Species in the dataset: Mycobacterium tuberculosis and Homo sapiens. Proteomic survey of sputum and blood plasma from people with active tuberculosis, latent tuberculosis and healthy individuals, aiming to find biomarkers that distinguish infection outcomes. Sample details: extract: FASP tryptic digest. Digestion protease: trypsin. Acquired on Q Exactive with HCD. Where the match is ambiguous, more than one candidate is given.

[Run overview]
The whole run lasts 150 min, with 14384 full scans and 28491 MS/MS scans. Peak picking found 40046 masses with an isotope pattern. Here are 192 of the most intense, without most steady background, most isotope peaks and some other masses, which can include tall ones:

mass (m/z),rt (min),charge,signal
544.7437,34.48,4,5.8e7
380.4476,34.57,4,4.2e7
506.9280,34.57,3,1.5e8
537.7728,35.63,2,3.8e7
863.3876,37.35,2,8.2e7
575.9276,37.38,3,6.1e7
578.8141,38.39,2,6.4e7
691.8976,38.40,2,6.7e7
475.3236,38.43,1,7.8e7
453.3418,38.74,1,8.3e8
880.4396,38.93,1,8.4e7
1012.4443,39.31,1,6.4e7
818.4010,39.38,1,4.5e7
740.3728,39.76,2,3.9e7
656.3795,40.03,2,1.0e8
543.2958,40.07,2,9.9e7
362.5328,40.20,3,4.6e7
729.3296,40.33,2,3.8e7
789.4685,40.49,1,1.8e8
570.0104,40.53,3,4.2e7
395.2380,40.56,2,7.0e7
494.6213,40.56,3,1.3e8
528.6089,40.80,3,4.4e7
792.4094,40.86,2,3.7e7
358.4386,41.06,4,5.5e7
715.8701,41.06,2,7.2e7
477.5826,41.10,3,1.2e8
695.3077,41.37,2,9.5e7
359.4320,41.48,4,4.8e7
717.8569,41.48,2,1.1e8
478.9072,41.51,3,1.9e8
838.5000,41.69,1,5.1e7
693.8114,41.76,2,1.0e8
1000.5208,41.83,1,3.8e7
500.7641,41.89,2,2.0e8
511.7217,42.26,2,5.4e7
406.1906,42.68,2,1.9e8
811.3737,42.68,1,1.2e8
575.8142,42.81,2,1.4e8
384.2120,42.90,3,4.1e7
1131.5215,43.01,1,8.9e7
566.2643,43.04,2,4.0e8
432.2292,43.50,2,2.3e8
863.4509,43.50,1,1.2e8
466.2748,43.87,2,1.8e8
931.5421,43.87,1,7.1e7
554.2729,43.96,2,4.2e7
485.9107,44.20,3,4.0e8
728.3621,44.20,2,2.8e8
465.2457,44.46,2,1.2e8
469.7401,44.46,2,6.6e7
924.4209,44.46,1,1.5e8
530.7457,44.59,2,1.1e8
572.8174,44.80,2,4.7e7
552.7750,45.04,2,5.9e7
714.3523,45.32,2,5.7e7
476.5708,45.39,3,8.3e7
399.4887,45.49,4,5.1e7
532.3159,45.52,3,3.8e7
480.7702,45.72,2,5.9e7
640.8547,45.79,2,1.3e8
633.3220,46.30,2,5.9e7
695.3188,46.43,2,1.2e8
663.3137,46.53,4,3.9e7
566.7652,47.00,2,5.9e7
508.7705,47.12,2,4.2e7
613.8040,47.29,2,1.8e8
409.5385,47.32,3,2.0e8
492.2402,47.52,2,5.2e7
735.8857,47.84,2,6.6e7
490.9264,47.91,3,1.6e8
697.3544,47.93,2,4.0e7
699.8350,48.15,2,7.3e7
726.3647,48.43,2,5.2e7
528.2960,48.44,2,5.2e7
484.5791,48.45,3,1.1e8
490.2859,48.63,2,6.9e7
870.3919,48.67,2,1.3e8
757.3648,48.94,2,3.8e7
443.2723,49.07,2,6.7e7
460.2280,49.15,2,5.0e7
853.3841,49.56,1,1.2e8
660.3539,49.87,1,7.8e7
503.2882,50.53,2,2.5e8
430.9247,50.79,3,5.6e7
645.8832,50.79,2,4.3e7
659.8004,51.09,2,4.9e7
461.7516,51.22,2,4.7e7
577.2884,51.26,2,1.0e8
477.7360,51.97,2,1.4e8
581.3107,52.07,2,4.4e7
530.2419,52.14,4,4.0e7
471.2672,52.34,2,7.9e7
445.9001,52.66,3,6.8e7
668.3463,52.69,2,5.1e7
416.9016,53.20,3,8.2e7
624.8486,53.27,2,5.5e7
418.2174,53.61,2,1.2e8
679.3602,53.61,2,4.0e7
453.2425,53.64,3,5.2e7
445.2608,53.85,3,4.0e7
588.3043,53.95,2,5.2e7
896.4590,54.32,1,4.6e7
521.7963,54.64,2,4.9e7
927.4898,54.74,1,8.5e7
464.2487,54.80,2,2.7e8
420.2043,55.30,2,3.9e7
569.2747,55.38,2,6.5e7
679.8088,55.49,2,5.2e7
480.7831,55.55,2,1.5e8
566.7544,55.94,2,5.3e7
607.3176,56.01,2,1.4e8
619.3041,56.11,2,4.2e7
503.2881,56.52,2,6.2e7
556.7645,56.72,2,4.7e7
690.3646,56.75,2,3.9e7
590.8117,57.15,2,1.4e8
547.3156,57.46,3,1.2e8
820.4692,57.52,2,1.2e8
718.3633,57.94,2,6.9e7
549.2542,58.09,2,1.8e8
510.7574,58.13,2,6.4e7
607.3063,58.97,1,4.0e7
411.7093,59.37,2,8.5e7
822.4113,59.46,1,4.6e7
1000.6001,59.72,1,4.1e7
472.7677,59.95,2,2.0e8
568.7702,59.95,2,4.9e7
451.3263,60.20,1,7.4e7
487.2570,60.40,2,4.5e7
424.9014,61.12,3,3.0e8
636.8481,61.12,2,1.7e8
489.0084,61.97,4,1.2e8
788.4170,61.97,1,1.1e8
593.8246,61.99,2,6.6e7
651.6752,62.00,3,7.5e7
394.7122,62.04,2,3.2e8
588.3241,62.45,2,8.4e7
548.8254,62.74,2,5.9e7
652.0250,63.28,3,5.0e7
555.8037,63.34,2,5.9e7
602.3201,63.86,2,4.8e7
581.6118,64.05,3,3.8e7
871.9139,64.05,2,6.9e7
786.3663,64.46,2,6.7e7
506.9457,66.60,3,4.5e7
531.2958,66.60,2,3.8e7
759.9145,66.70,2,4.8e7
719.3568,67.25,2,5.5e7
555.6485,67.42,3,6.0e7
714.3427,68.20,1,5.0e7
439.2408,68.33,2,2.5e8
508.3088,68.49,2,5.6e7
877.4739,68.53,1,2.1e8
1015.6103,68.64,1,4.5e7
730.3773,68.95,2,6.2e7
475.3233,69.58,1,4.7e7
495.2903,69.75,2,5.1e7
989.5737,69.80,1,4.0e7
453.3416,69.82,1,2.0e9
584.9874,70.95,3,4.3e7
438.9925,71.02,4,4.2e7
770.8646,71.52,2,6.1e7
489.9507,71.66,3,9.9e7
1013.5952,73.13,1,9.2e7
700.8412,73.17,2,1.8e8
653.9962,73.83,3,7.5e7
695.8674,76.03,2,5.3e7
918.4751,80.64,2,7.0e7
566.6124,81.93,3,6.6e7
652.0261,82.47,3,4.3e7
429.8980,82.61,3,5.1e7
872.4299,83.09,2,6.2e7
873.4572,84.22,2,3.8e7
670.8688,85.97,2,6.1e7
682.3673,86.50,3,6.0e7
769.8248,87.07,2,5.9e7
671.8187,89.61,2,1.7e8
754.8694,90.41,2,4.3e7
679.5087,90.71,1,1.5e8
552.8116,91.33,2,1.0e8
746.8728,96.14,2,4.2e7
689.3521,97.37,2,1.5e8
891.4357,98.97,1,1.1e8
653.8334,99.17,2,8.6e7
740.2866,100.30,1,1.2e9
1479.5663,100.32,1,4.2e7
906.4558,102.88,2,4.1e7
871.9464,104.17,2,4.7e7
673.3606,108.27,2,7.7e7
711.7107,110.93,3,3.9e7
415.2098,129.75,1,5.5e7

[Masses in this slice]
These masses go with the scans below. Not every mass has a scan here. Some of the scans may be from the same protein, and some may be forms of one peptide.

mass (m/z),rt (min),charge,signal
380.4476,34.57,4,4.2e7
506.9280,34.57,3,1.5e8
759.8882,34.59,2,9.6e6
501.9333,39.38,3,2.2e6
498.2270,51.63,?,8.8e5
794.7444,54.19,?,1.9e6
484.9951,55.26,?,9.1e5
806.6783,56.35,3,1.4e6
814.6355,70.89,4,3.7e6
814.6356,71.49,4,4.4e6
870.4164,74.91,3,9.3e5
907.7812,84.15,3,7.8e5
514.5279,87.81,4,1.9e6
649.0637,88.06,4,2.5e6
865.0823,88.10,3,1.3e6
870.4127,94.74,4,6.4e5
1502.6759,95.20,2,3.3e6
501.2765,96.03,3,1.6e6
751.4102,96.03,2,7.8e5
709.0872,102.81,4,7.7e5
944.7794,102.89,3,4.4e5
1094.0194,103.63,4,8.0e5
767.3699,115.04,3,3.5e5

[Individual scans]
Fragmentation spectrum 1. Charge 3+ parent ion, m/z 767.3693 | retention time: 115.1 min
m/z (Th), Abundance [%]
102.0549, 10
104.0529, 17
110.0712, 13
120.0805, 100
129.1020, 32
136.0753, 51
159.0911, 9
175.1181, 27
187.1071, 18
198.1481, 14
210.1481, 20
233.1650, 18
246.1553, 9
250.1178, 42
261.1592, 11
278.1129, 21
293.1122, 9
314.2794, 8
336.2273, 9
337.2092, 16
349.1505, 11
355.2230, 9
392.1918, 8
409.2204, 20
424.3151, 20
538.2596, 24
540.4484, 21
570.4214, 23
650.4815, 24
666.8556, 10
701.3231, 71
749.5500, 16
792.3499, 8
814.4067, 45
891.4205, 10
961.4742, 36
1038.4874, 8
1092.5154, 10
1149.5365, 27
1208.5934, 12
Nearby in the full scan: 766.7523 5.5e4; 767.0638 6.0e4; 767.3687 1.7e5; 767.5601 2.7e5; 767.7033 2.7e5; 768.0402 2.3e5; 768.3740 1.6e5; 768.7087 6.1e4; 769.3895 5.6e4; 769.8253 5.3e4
Fragment annotation:
F immonium: 120.0805
y5: 701.3231
Y immonium: 136.0753
y6: 814.4067
a2: 250.1178
y7: 961.4742
y1: 175.1181
y9: 1149.5365
y4: 538.2596
b2: 278.1129
y3: 409.2204
int(FL-CO): 233.1650
M immonium: 104.0529
b11: 1208.5934
int(FL): 261.1592
b3: 349.1505
b8: 891.4205
y8: 1092.5154
E immonium: 102.0549
int(YE): 293.1122
y2: 246.1553
y3-NH3: 392.1918
b9: 1038.4874
b7: 792.3499
Ranking: {"NYAEAKDVFLGMFLYEYAR": "99%"}

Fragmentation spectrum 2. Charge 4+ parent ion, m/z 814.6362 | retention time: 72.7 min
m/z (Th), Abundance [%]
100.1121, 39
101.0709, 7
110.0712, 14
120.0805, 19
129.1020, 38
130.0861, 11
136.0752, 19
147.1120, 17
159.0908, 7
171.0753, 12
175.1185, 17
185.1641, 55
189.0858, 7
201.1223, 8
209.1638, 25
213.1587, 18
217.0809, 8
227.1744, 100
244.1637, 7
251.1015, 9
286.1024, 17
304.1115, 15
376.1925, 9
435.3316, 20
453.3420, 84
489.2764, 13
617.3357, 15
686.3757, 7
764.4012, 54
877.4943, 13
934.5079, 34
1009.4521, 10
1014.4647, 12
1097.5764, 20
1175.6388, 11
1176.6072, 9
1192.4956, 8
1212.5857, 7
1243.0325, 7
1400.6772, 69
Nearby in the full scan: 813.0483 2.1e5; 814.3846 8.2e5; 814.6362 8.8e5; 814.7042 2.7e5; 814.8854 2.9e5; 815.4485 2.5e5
Fragment annotation:
a2: 185.1641
y1-H2O: 129.1020
b2: 213.1587
y1: 147.1120
H immonium: 110.0712
y1-NH3: 130.0861
y2-NH3: 201.1223
y22(2+): 1243.0325
Ranking: {"LVTDLTKVHTEC(+71.04)CHGDLLECADDRADLAK": "25%"}

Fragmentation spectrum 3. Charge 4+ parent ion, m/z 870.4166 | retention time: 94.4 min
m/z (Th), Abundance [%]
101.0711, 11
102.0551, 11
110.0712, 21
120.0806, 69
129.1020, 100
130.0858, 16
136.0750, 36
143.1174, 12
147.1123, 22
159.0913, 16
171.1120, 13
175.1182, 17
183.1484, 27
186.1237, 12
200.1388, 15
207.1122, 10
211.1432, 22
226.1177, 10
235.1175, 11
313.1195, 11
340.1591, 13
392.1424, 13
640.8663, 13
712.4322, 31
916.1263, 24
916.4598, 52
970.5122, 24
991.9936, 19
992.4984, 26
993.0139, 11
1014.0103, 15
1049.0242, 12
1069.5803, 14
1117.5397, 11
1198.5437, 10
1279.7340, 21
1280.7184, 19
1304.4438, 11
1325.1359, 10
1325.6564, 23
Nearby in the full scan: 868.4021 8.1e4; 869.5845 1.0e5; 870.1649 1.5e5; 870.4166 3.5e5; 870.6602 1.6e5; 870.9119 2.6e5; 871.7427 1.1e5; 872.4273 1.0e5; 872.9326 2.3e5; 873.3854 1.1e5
Fragment annotation:
y1-H2O: 129.1020
F immonium: 120.0806
Y immonium: 136.0750
y6: 712.4322
y8: 970.5122
y1: 147.1123
y11: 1279.7340
H immonium: 110.0712
y1-NH3: 130.0858
y9: 1069.5803
int(FDE): 392.1424
int(PQN): 340.1591
E immonium: 102.0551
Q immonium: 101.0711
Ranking: {"C(+71.04)CAAADPHECYAKVFDEFKPLVEEPQNLIK": "30%"}

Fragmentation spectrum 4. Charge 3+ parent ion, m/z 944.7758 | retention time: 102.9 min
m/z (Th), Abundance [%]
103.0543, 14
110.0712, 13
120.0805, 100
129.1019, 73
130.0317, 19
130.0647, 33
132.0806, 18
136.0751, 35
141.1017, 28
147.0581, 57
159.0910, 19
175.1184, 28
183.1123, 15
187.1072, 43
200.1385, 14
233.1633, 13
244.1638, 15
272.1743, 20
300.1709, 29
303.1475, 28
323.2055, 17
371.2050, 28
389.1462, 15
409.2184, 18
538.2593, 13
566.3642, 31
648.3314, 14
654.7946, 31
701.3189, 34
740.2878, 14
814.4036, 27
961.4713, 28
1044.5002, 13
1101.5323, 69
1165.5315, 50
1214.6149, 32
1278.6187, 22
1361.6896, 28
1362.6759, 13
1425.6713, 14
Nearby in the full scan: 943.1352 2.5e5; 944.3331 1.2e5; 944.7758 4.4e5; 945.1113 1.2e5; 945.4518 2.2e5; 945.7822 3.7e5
Relative to scan 1, the neutral mass is about 532.22 Da heavier. Shared peaks include scan 1's y1, y3, y4, y5, y6 and y7.
Fragment annotation:
F immonium: 120.0805
y18(2+): 1101.5323
y9: 1165.5315
a2: 187.1072
Y immonium: 136.0751
y5: 701.3189
y10-CH4SO: 1214.6149
b11(2+): 654.7946
y11-CH4SO: 1361.6896
int(C(+71.04)K): 303.1475
y1: 175.1184
y7: 961.4713
y6: 814.4036
y10: 1278.6187
y3: 409.2184
b3: 389.1462
int(AK): 200.1385
y11: 1425.6713
y4: 538.2593
Ranking: {"DVC(+71.04)KNYAEAKDVFLGM(+15.99)FLYEYAR": "70%"}

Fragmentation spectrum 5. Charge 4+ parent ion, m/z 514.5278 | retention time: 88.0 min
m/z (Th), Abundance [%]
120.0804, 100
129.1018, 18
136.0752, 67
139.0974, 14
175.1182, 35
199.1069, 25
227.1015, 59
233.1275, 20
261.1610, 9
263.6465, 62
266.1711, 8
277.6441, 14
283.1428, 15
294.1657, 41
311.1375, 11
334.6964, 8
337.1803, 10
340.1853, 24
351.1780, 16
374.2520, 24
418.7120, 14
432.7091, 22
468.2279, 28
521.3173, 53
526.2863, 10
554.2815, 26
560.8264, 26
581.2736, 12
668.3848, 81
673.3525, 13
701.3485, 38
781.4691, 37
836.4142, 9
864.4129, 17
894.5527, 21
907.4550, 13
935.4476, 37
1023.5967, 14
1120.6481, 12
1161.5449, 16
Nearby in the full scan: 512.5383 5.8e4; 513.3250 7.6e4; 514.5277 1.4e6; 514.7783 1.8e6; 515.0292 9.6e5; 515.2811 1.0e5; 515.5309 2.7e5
Fragment annotation:
F immonium: 120.0804
y5: 668.3848
Y immonium: 136.0752
int(PE): 227.1015
y4: 521.3173
b2: 294.1657
b5: 701.3485
y6: 781.4691
b7: 935.4476
y1: 175.1182
b7(2+): 468.2279
b4: 554.2815
y9(2+): 560.8264
int(PE-CO): 199.1069
int(PEL): 340.1853
y3: 374.2520
b6(2+): 432.7091
y7: 894.5527
b6: 864.4129
b5(2+): 351.1780
b9: 1161.5449
int(YF-CO): 283.1428
b4(2+): 277.6441
y8: 1023.5967
a7: 907.4550
a5: 673.3525
y9: 1120.6481
b9(2+): 581.2736
int(YF): 311.1375
a4: 526.2863
y4(2+): 261.1610
a6: 836.4142
a2: 266.1711
y5(2+): 334.6964
Ranking: {"RHPYFYAPELLFFAKR": "99%"}

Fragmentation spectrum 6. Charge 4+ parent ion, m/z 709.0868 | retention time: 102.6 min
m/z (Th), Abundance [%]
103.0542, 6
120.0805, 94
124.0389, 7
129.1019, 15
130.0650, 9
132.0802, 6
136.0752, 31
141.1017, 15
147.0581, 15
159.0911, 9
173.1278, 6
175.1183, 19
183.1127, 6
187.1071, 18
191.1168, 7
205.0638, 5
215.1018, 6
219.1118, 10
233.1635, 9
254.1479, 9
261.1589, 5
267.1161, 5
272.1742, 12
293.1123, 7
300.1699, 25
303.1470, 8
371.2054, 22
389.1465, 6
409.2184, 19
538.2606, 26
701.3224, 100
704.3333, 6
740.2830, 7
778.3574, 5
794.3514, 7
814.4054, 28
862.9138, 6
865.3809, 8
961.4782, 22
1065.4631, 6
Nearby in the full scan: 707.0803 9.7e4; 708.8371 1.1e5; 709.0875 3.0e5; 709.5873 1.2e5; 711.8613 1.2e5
Fragment annotation:
y5: 701.3224
F immonium: 120.0805
Y immonium: 136.0752
y6: 814.4054
y4: 538.2606
y7: 961.4782
y1: 175.1183
y3: 409.2184
a2: 187.1071
int(FL-CO): 233.1635
b7: 794.3514
int(YE): 293.1123
b2: 215.1018
int(FL): 261.1589
int(GM(+15.99)): 205.0638
b13(2+): 778.3574
Ranking: {"DVCKNYAEAK(+72.02)DVFLGM(+15.99)FLYEYAR": "30%", "DVCK(+72.02)NYAEAKDVFLGM(+15.99)FLYEYAR": "5%"}
Positional isomers that this scan does not fully resolve.

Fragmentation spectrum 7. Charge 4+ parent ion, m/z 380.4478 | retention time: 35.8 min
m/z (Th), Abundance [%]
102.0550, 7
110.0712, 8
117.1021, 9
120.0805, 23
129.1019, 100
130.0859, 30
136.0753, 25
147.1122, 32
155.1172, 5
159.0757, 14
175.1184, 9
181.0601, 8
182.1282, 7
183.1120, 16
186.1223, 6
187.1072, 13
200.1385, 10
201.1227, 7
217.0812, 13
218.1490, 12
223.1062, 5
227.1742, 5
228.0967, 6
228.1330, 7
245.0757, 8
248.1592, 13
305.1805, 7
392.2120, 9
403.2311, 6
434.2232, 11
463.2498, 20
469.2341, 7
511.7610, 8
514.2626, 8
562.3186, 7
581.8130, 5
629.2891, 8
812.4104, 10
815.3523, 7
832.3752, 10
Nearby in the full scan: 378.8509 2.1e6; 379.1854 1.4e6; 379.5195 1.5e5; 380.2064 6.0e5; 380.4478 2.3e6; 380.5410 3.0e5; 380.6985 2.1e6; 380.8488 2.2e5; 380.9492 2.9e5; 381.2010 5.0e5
Fragment annotation:
y1-H2O: 129.1019
y1: 147.1122
y1-NH3: 130.0859
y5: 463.2498
y2: 218.1490
y2-H2O: 200.1385
y4: 392.2120
int(DELR): 514.2626
E immonium: 102.0550
y13(3+): 469.2341
a2: 201.1227
y3: 305.1805
Ranking: {"LDELRDEGKASSAK": "90%"}

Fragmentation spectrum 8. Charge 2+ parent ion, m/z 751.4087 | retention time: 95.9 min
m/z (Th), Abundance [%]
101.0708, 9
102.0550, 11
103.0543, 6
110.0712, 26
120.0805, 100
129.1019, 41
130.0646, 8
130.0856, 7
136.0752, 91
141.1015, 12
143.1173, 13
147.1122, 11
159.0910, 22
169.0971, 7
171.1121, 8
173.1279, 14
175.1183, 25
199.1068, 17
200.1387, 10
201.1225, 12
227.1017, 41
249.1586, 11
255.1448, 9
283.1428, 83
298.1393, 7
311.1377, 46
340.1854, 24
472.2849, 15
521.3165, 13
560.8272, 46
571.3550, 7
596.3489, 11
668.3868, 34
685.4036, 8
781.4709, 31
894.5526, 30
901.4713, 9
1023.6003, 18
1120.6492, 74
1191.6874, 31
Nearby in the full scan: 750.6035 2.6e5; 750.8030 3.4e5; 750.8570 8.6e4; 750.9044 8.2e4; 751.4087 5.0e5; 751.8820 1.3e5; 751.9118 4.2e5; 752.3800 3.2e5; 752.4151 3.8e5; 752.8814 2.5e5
Compared with scan 5, the neutral mass is about 553.28 Da lighter. Shared peaks include scan 5's y1, y4, y5, y6, y7, y8, y9 and y9(2+). Shifted by that mass: that scan's b6 to 311.1377 (b2 here).
Fragment annotation:
F immonium: 120.0805
Y immonium: 136.0752
a2: 283.1428
y9: 1120.6492
y9(2+): 560.8272
b2: 311.1377
int(PE): 227.1017
y5: 668.3868
y6: 781.4709
y10: 1191.6874
y7: 894.5526
y1: 175.1183
int(PEL): 340.1854
y8: 1023.6003
int(PE-CO): 199.1068
y4: 521.3165
int(AP-CO): 141.1015
y10(2+): 596.3489
E immonium: 102.0550
int(AK): 200.1387
int(AP): 169.0971
int(APE): 298.1393
Ranking: {"FYAPELLFFAKR": "99%"}

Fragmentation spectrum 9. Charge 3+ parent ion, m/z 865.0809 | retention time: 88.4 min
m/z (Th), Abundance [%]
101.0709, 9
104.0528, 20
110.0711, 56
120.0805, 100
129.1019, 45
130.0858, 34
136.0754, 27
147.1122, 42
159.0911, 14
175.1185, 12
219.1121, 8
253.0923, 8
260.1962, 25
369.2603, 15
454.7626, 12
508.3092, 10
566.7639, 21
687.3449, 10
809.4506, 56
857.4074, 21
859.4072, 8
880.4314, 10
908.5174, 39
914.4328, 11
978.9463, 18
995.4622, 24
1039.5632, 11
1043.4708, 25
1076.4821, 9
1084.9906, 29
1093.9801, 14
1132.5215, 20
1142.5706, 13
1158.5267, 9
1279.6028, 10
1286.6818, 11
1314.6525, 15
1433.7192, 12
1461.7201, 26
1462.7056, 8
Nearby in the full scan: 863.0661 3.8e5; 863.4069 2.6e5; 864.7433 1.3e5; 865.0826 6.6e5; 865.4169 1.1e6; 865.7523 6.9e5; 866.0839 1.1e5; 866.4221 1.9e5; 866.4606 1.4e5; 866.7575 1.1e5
Fragment annotation:
F immonium: 120.0805
H immonium: 110.0711
b7: 809.4506
y1-H2O: 129.1019
y1: 147.1122
b8: 908.5174
y1-NH3: 130.0858
b19-H2O(2+): 1084.9906
b13: 1461.7201
y2: 260.1962
b18(2+): 1043.4708
y8: 995.4622
y9(2+): 566.7639
b15(2+): 857.4074
M immonium: 104.0528
y9: 1132.5215
b17(2+): 978.9463
b12: 1314.6525
b3: 369.2603
b19(2+): 1093.9801
b10: 1142.5706
b8(2+): 454.7626
a13: 1433.7192
b16(2+): 914.4328
b9: 1039.5632
y10: 1279.6028
y7: 880.4314
y4: 508.3092
b20-H2O(2+): 1158.5267
int(HD): 253.0923
parent-NH3(3+): 859.4072
int(AF): 219.1121
Ranking: {"LVRPEVDVMCTAFHDNEETFLK": "99%"}

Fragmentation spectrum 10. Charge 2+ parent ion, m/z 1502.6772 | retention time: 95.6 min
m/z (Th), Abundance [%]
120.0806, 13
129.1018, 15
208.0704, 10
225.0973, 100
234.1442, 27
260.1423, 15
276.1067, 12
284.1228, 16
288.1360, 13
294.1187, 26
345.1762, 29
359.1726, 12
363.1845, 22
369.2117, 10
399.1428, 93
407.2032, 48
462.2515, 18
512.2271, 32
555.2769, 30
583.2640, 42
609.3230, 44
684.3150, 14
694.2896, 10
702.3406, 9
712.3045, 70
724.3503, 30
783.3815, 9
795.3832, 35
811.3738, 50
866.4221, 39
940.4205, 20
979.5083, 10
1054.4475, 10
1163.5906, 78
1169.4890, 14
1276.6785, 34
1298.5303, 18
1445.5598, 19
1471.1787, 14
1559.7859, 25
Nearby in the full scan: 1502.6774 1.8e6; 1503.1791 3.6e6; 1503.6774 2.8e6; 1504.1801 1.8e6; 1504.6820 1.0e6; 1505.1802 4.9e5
Fragment annotation:
b2: 225.0973
b3: 399.1428
y11: 1163.5906
b6: 712.3045
b7: 811.3738
y5: 609.3230
b5: 583.2640
y8: 866.4221
y7: 795.3832
y12: 1276.6785
b4: 512.2271
int(PSLAAD): 555.2769
y6: 724.3503
y3-H2O: 345.1762
y2: 234.1442
y15: 1559.7859
y3: 363.1845
b8: 940.4205
b12: 1445.5598
y4: 462.2515
b11: 1298.5303
int(PAD): 284.1228
int(C(+71.04)I-CO): 260.1423
y1-H2O: 129.1018
a6: 684.3150
b10: 1169.4890
int(C(+71.04)I): 288.1360
F immonium: 120.0806
int(C(+71.04)IA): 359.1726
y9: 979.5083
int(PSLA): 369.2117
b9: 1054.4475
b6-H2O: 694.2896
a7: 783.3815
Ranking: {"SHC(+71.04)IAEVENDEM(+15.99)PADLPSLAADFVESK": "90%"}

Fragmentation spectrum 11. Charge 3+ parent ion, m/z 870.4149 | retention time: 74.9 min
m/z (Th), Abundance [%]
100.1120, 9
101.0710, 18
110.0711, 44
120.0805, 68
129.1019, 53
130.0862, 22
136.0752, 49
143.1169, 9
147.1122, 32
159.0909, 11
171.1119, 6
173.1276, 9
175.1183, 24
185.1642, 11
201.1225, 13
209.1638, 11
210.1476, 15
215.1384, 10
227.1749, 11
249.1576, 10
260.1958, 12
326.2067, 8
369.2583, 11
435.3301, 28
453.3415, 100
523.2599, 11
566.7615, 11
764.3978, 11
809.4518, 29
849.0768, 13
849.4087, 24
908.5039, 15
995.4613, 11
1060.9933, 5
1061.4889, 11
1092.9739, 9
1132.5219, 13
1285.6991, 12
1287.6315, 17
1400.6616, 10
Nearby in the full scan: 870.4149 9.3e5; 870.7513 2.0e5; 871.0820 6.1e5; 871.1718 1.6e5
Compared with scan 9, the neutral mass is about 16.00 Da heavier. The peaks in common include that scan's b3, b7, y1, y2, y8, y9 and y9(2+).
Fragment annotation:
F immonium: 120.0805
y1-H2O: 129.1019
H immonium: 110.0711
y1: 147.1122
b7: 809.4518
parent-CH4SO(3+)+i: 849.4087
y1-NH3: 130.0862
y9: 1132.5219
parent-CH4SO(3+): 849.0768
y2: 260.1958
b3: 369.2583
y8: 995.4613
y9(2+): 566.7615
a2: 185.1642
b19-H2O(2+): 1092.9739
Ranking: {"LVRPEVDVM(+15.99)CTAFHDNEETFLK": "90%"}

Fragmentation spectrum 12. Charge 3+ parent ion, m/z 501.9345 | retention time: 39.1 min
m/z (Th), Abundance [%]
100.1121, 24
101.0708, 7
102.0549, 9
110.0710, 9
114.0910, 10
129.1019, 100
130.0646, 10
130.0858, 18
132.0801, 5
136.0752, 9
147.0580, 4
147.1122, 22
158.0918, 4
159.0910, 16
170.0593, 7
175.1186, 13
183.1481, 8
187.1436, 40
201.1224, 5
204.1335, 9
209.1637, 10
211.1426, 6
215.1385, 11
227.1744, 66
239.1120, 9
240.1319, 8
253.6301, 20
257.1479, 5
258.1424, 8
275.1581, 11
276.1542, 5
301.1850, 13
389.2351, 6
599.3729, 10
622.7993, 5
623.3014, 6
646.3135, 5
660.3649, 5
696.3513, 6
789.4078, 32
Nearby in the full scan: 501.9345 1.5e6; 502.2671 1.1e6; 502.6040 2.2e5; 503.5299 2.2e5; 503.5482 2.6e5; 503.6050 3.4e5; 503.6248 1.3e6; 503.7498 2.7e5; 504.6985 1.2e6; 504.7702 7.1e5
Fragment annotation:
y1-H2O: 129.1019
y1: 147.1122
y1-NH3: 130.0858
y5: 599.3729
E immonium: 102.0549
y2-H2O: 258.1424
y3: 389.2351
y10-NH3(2+): 623.3014
y2: 276.1542
y10-H2O(2+): 622.7993
Ranking: {"LKECC(+71.04)EKPLLEK": "35%", "TSGKLDIEDREIK": "15%"}
Another sequence also explains some of the peaks.

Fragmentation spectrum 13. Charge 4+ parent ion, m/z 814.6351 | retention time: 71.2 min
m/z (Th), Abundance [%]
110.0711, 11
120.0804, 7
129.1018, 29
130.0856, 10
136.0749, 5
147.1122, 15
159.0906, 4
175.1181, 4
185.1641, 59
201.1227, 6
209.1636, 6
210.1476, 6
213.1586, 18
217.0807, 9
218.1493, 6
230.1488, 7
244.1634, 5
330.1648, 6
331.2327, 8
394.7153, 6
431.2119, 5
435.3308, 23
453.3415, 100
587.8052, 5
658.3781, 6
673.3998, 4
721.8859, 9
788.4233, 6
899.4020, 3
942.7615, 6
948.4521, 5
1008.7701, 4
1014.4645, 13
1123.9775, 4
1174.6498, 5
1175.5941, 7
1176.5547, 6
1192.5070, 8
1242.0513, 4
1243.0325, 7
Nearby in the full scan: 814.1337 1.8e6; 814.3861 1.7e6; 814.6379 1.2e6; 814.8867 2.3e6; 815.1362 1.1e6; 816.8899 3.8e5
Fragment annotation:
a2: 185.1641
y1-H2O: 129.1018
b2: 213.1586
y1: 147.1122
H immonium: 110.0711
y1-NH3: 130.0856
y3: 331.2327
y7: 788.4233
int(TDL): 330.1648
y2: 218.1493
y7(2+): 394.7153
y2-NH3: 201.1227
int(TDLT): 431.2119
y6: 673.3998
Ranking: {"LVTDLTKVHTECCHGDLLEC(+71.04)ADDRADLAK": "30%"}

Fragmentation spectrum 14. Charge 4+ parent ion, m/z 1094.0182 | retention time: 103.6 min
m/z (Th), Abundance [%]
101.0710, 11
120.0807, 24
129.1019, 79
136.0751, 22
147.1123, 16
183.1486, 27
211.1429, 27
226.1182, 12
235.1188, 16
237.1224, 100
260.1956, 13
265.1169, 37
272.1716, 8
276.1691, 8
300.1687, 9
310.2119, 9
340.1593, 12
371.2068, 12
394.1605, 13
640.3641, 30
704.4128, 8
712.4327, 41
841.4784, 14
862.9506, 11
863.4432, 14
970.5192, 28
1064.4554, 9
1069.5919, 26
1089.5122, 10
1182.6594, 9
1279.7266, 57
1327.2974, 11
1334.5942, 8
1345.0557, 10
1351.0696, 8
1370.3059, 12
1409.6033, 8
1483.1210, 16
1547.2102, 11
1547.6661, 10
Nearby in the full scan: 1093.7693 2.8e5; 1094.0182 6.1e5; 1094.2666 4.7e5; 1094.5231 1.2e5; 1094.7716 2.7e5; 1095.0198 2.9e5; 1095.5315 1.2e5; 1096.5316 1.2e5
Fragment annotation:
a2: 237.1224
y1-H2O: 129.1019
y11: 1279.7266
y6: 712.4327
b2: 265.1169
y11(2+): 640.3641
y8: 970.5192
int(PL): 211.1429
int(PL-CO): 183.1486
y9: 1069.5919
F immonium: 120.0807
Y immonium: 136.0751
y1: 147.1123
int(PH): 235.1188
y7: 841.4784
b3: 394.1605
y2: 260.1956
int(PQN): 340.1593
y36(3+): 1370.3059
int(PQ): 226.1182
y35(3+): 1327.2974
Q immonium: 101.0710
parent-H2O(4+): 1089.5122
b27(2+): 1547.6661
y10: 1182.6594
int(PLV): 310.2119
int(FK): 276.1691
y12(2+): 704.4128
Ranking: {"TYETTLEKCCAAADPHECYAKVFDEFKPLVEEPQNLIK": "90%"}

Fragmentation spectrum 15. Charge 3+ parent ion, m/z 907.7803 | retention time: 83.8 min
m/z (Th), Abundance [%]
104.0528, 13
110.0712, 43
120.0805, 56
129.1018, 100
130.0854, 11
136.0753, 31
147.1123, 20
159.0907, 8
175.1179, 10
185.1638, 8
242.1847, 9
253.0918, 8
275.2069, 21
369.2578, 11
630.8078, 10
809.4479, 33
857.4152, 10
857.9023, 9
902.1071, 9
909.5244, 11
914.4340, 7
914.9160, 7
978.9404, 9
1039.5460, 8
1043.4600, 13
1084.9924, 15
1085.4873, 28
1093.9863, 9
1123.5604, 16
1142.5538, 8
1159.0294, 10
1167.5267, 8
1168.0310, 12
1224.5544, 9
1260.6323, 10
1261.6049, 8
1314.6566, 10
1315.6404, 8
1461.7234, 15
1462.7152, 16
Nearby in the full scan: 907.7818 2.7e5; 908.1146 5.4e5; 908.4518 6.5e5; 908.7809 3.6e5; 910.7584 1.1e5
Relative to scan 9, the neutral mass is about 128.10 Da heavier. The peaks in common include that scan's b12, b13, b15(2+), b16(2+), b17(2+), b18(2+), b19(2+) and y1. Shifted by that mass, divided by the ion's charge: scan 9's y8 to 1123.5604 (y9 here), y9 to 1260.6323 (y10 here), y9(2+) to 630.8078 (y10(2+) here).
Fragment annotation:
y1-H2O: 129.1018
F immonium: 120.0805
H immonium: 110.0712
b7: 809.4479
b19-NH3(2+): 1085.4873
y2: 275.2069
y1: 147.1123
y9: 1123.5604
b13+i: 1462.7152
b19-H2O(2+): 1084.9924
b13: 1461.7234
M immonium: 104.0528
b18(2+): 1043.4600
y20-H2O(2+): 1168.0310
b3: 369.2578
y1-NH3: 130.0854
b20-NH3(2+): 1159.0294
b12: 1314.6566
y10: 1260.6323
y10(2+): 630.8078
b15(2+): 857.4152
b17(2+): 978.9404
b19(2+): 1093.9863
int(LK): 242.1847
parent-NH3(3+): 902.1071
b10: 1142.5538
a2: 185.1638
int(HD): 253.0918
b20(2+): 1167.5267
b9: 1039.5460
b16(2+): 914.4340
Ranking: {"LVRPEVDVMCTAFHDNEETFLKK": "99%"}

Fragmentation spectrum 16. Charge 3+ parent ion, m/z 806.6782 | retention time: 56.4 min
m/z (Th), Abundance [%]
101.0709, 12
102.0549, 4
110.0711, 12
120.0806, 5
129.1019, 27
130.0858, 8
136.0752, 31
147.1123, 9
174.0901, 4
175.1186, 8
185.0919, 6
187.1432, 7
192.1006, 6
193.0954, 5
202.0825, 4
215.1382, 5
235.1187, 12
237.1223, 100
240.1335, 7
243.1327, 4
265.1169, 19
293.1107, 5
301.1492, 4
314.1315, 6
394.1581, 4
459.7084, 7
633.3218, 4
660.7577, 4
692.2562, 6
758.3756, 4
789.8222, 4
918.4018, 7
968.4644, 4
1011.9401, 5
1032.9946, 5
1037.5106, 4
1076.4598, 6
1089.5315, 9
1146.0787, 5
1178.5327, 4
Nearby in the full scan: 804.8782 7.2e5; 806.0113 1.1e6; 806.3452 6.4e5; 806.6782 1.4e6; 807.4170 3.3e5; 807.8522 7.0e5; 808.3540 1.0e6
Fragment annotation:
a2: 237.1223
Y immonium: 136.0752
y1-H2O: 129.1019
b2: 265.1169
H immonium: 110.0711
int(PH): 235.1187
y1: 147.1123
y1-NH3: 130.0858
y7(2+): 459.7084
int(TL-CO): 187.1432
y7: 918.4018
int(TL): 215.1382
int(YE): 293.1107
b3: 394.1581
int(LE): 243.1327
E immonium: 102.0549
Ranking: {"TYETTLEKCCAAADPHEC(+71.04)YAK": "35%"}

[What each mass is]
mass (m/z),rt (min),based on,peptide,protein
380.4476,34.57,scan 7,LDELRDEGKASSAK,ALB
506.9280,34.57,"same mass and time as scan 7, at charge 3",LDELRDEGKASSAK,ALB
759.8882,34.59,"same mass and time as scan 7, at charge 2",LDELRDEGKASSAK,ALB
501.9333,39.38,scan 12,LKECC(+71.04)EKPLLEK (only a guess),"ALB, if the peptide is right"
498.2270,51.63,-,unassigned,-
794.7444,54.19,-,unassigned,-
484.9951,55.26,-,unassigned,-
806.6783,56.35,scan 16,TYETTLEKCCAAADPHEC(+71.04)YAK (only a guess),"ALB, if the peptide is right"
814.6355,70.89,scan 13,LVTDLTKVHTECCHGDLLEC(+71.04)ADDRADLAK (only a guess),"ALB, if the peptide is right"
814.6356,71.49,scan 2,LVTDLTKVHTEC(+71.04)CHGDLLECADDRADLAK (only a guess),"ALB, if the peptide is right"
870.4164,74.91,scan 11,LVRPEVDVM(+15.99)CTAFHDNEETFLK,ALB
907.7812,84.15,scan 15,LVRPEVDVMCTAFHDNEETFLKK,ALB
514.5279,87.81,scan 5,RHPYFYAPELLFFAKR,ALB
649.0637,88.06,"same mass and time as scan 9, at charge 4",LVRPEVDVMCTAFHDNEETFLK,ALB
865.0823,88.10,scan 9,LVRPEVDVMCTAFHDNEETFLK,ALB
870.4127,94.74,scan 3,C(+71.04)CAAADPHECYAKVFDEFKPLVEEPQNLIK (only a guess),"ALB, if the peptide is right"
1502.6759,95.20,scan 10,SHC(+71.04)IAEVENDEM(+15.99)PADLPSLAADFVESK,ALB
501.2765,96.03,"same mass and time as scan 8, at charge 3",FYAPELLFFAKR,ALB
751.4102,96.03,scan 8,FYAPELLFFAKR,ALB
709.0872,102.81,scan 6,DVCKNYAEAK(+72.02)DVFLGM(+15.99)FLYEYAR (only a guess),"ALB, if the peptide is right"
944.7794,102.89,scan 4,DVC(+71.04)KNYAEAKDVFLGM(+15.99)FLYEYAR (uncertain),"ALB, if the peptide is right"
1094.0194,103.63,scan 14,TYETTLEKCCAAADPHECYAKVFDEFKPLVEEPQNLIK,ALB
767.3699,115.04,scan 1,NYAEAKDVFLGMFLYEYAR,ALB

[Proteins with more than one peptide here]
- Scans 1, 5, 7, 8, 9, 10, 11, 14 and 15: 8 peptides of Albumin (ALB, P02768). These scans cover residues 139-161, 169-184, 206-219, 311-337, 342-360 and 376-413 of its 609 residues. Scans 2, 3, 4, 6, 12, 13 and 16 may belong here too.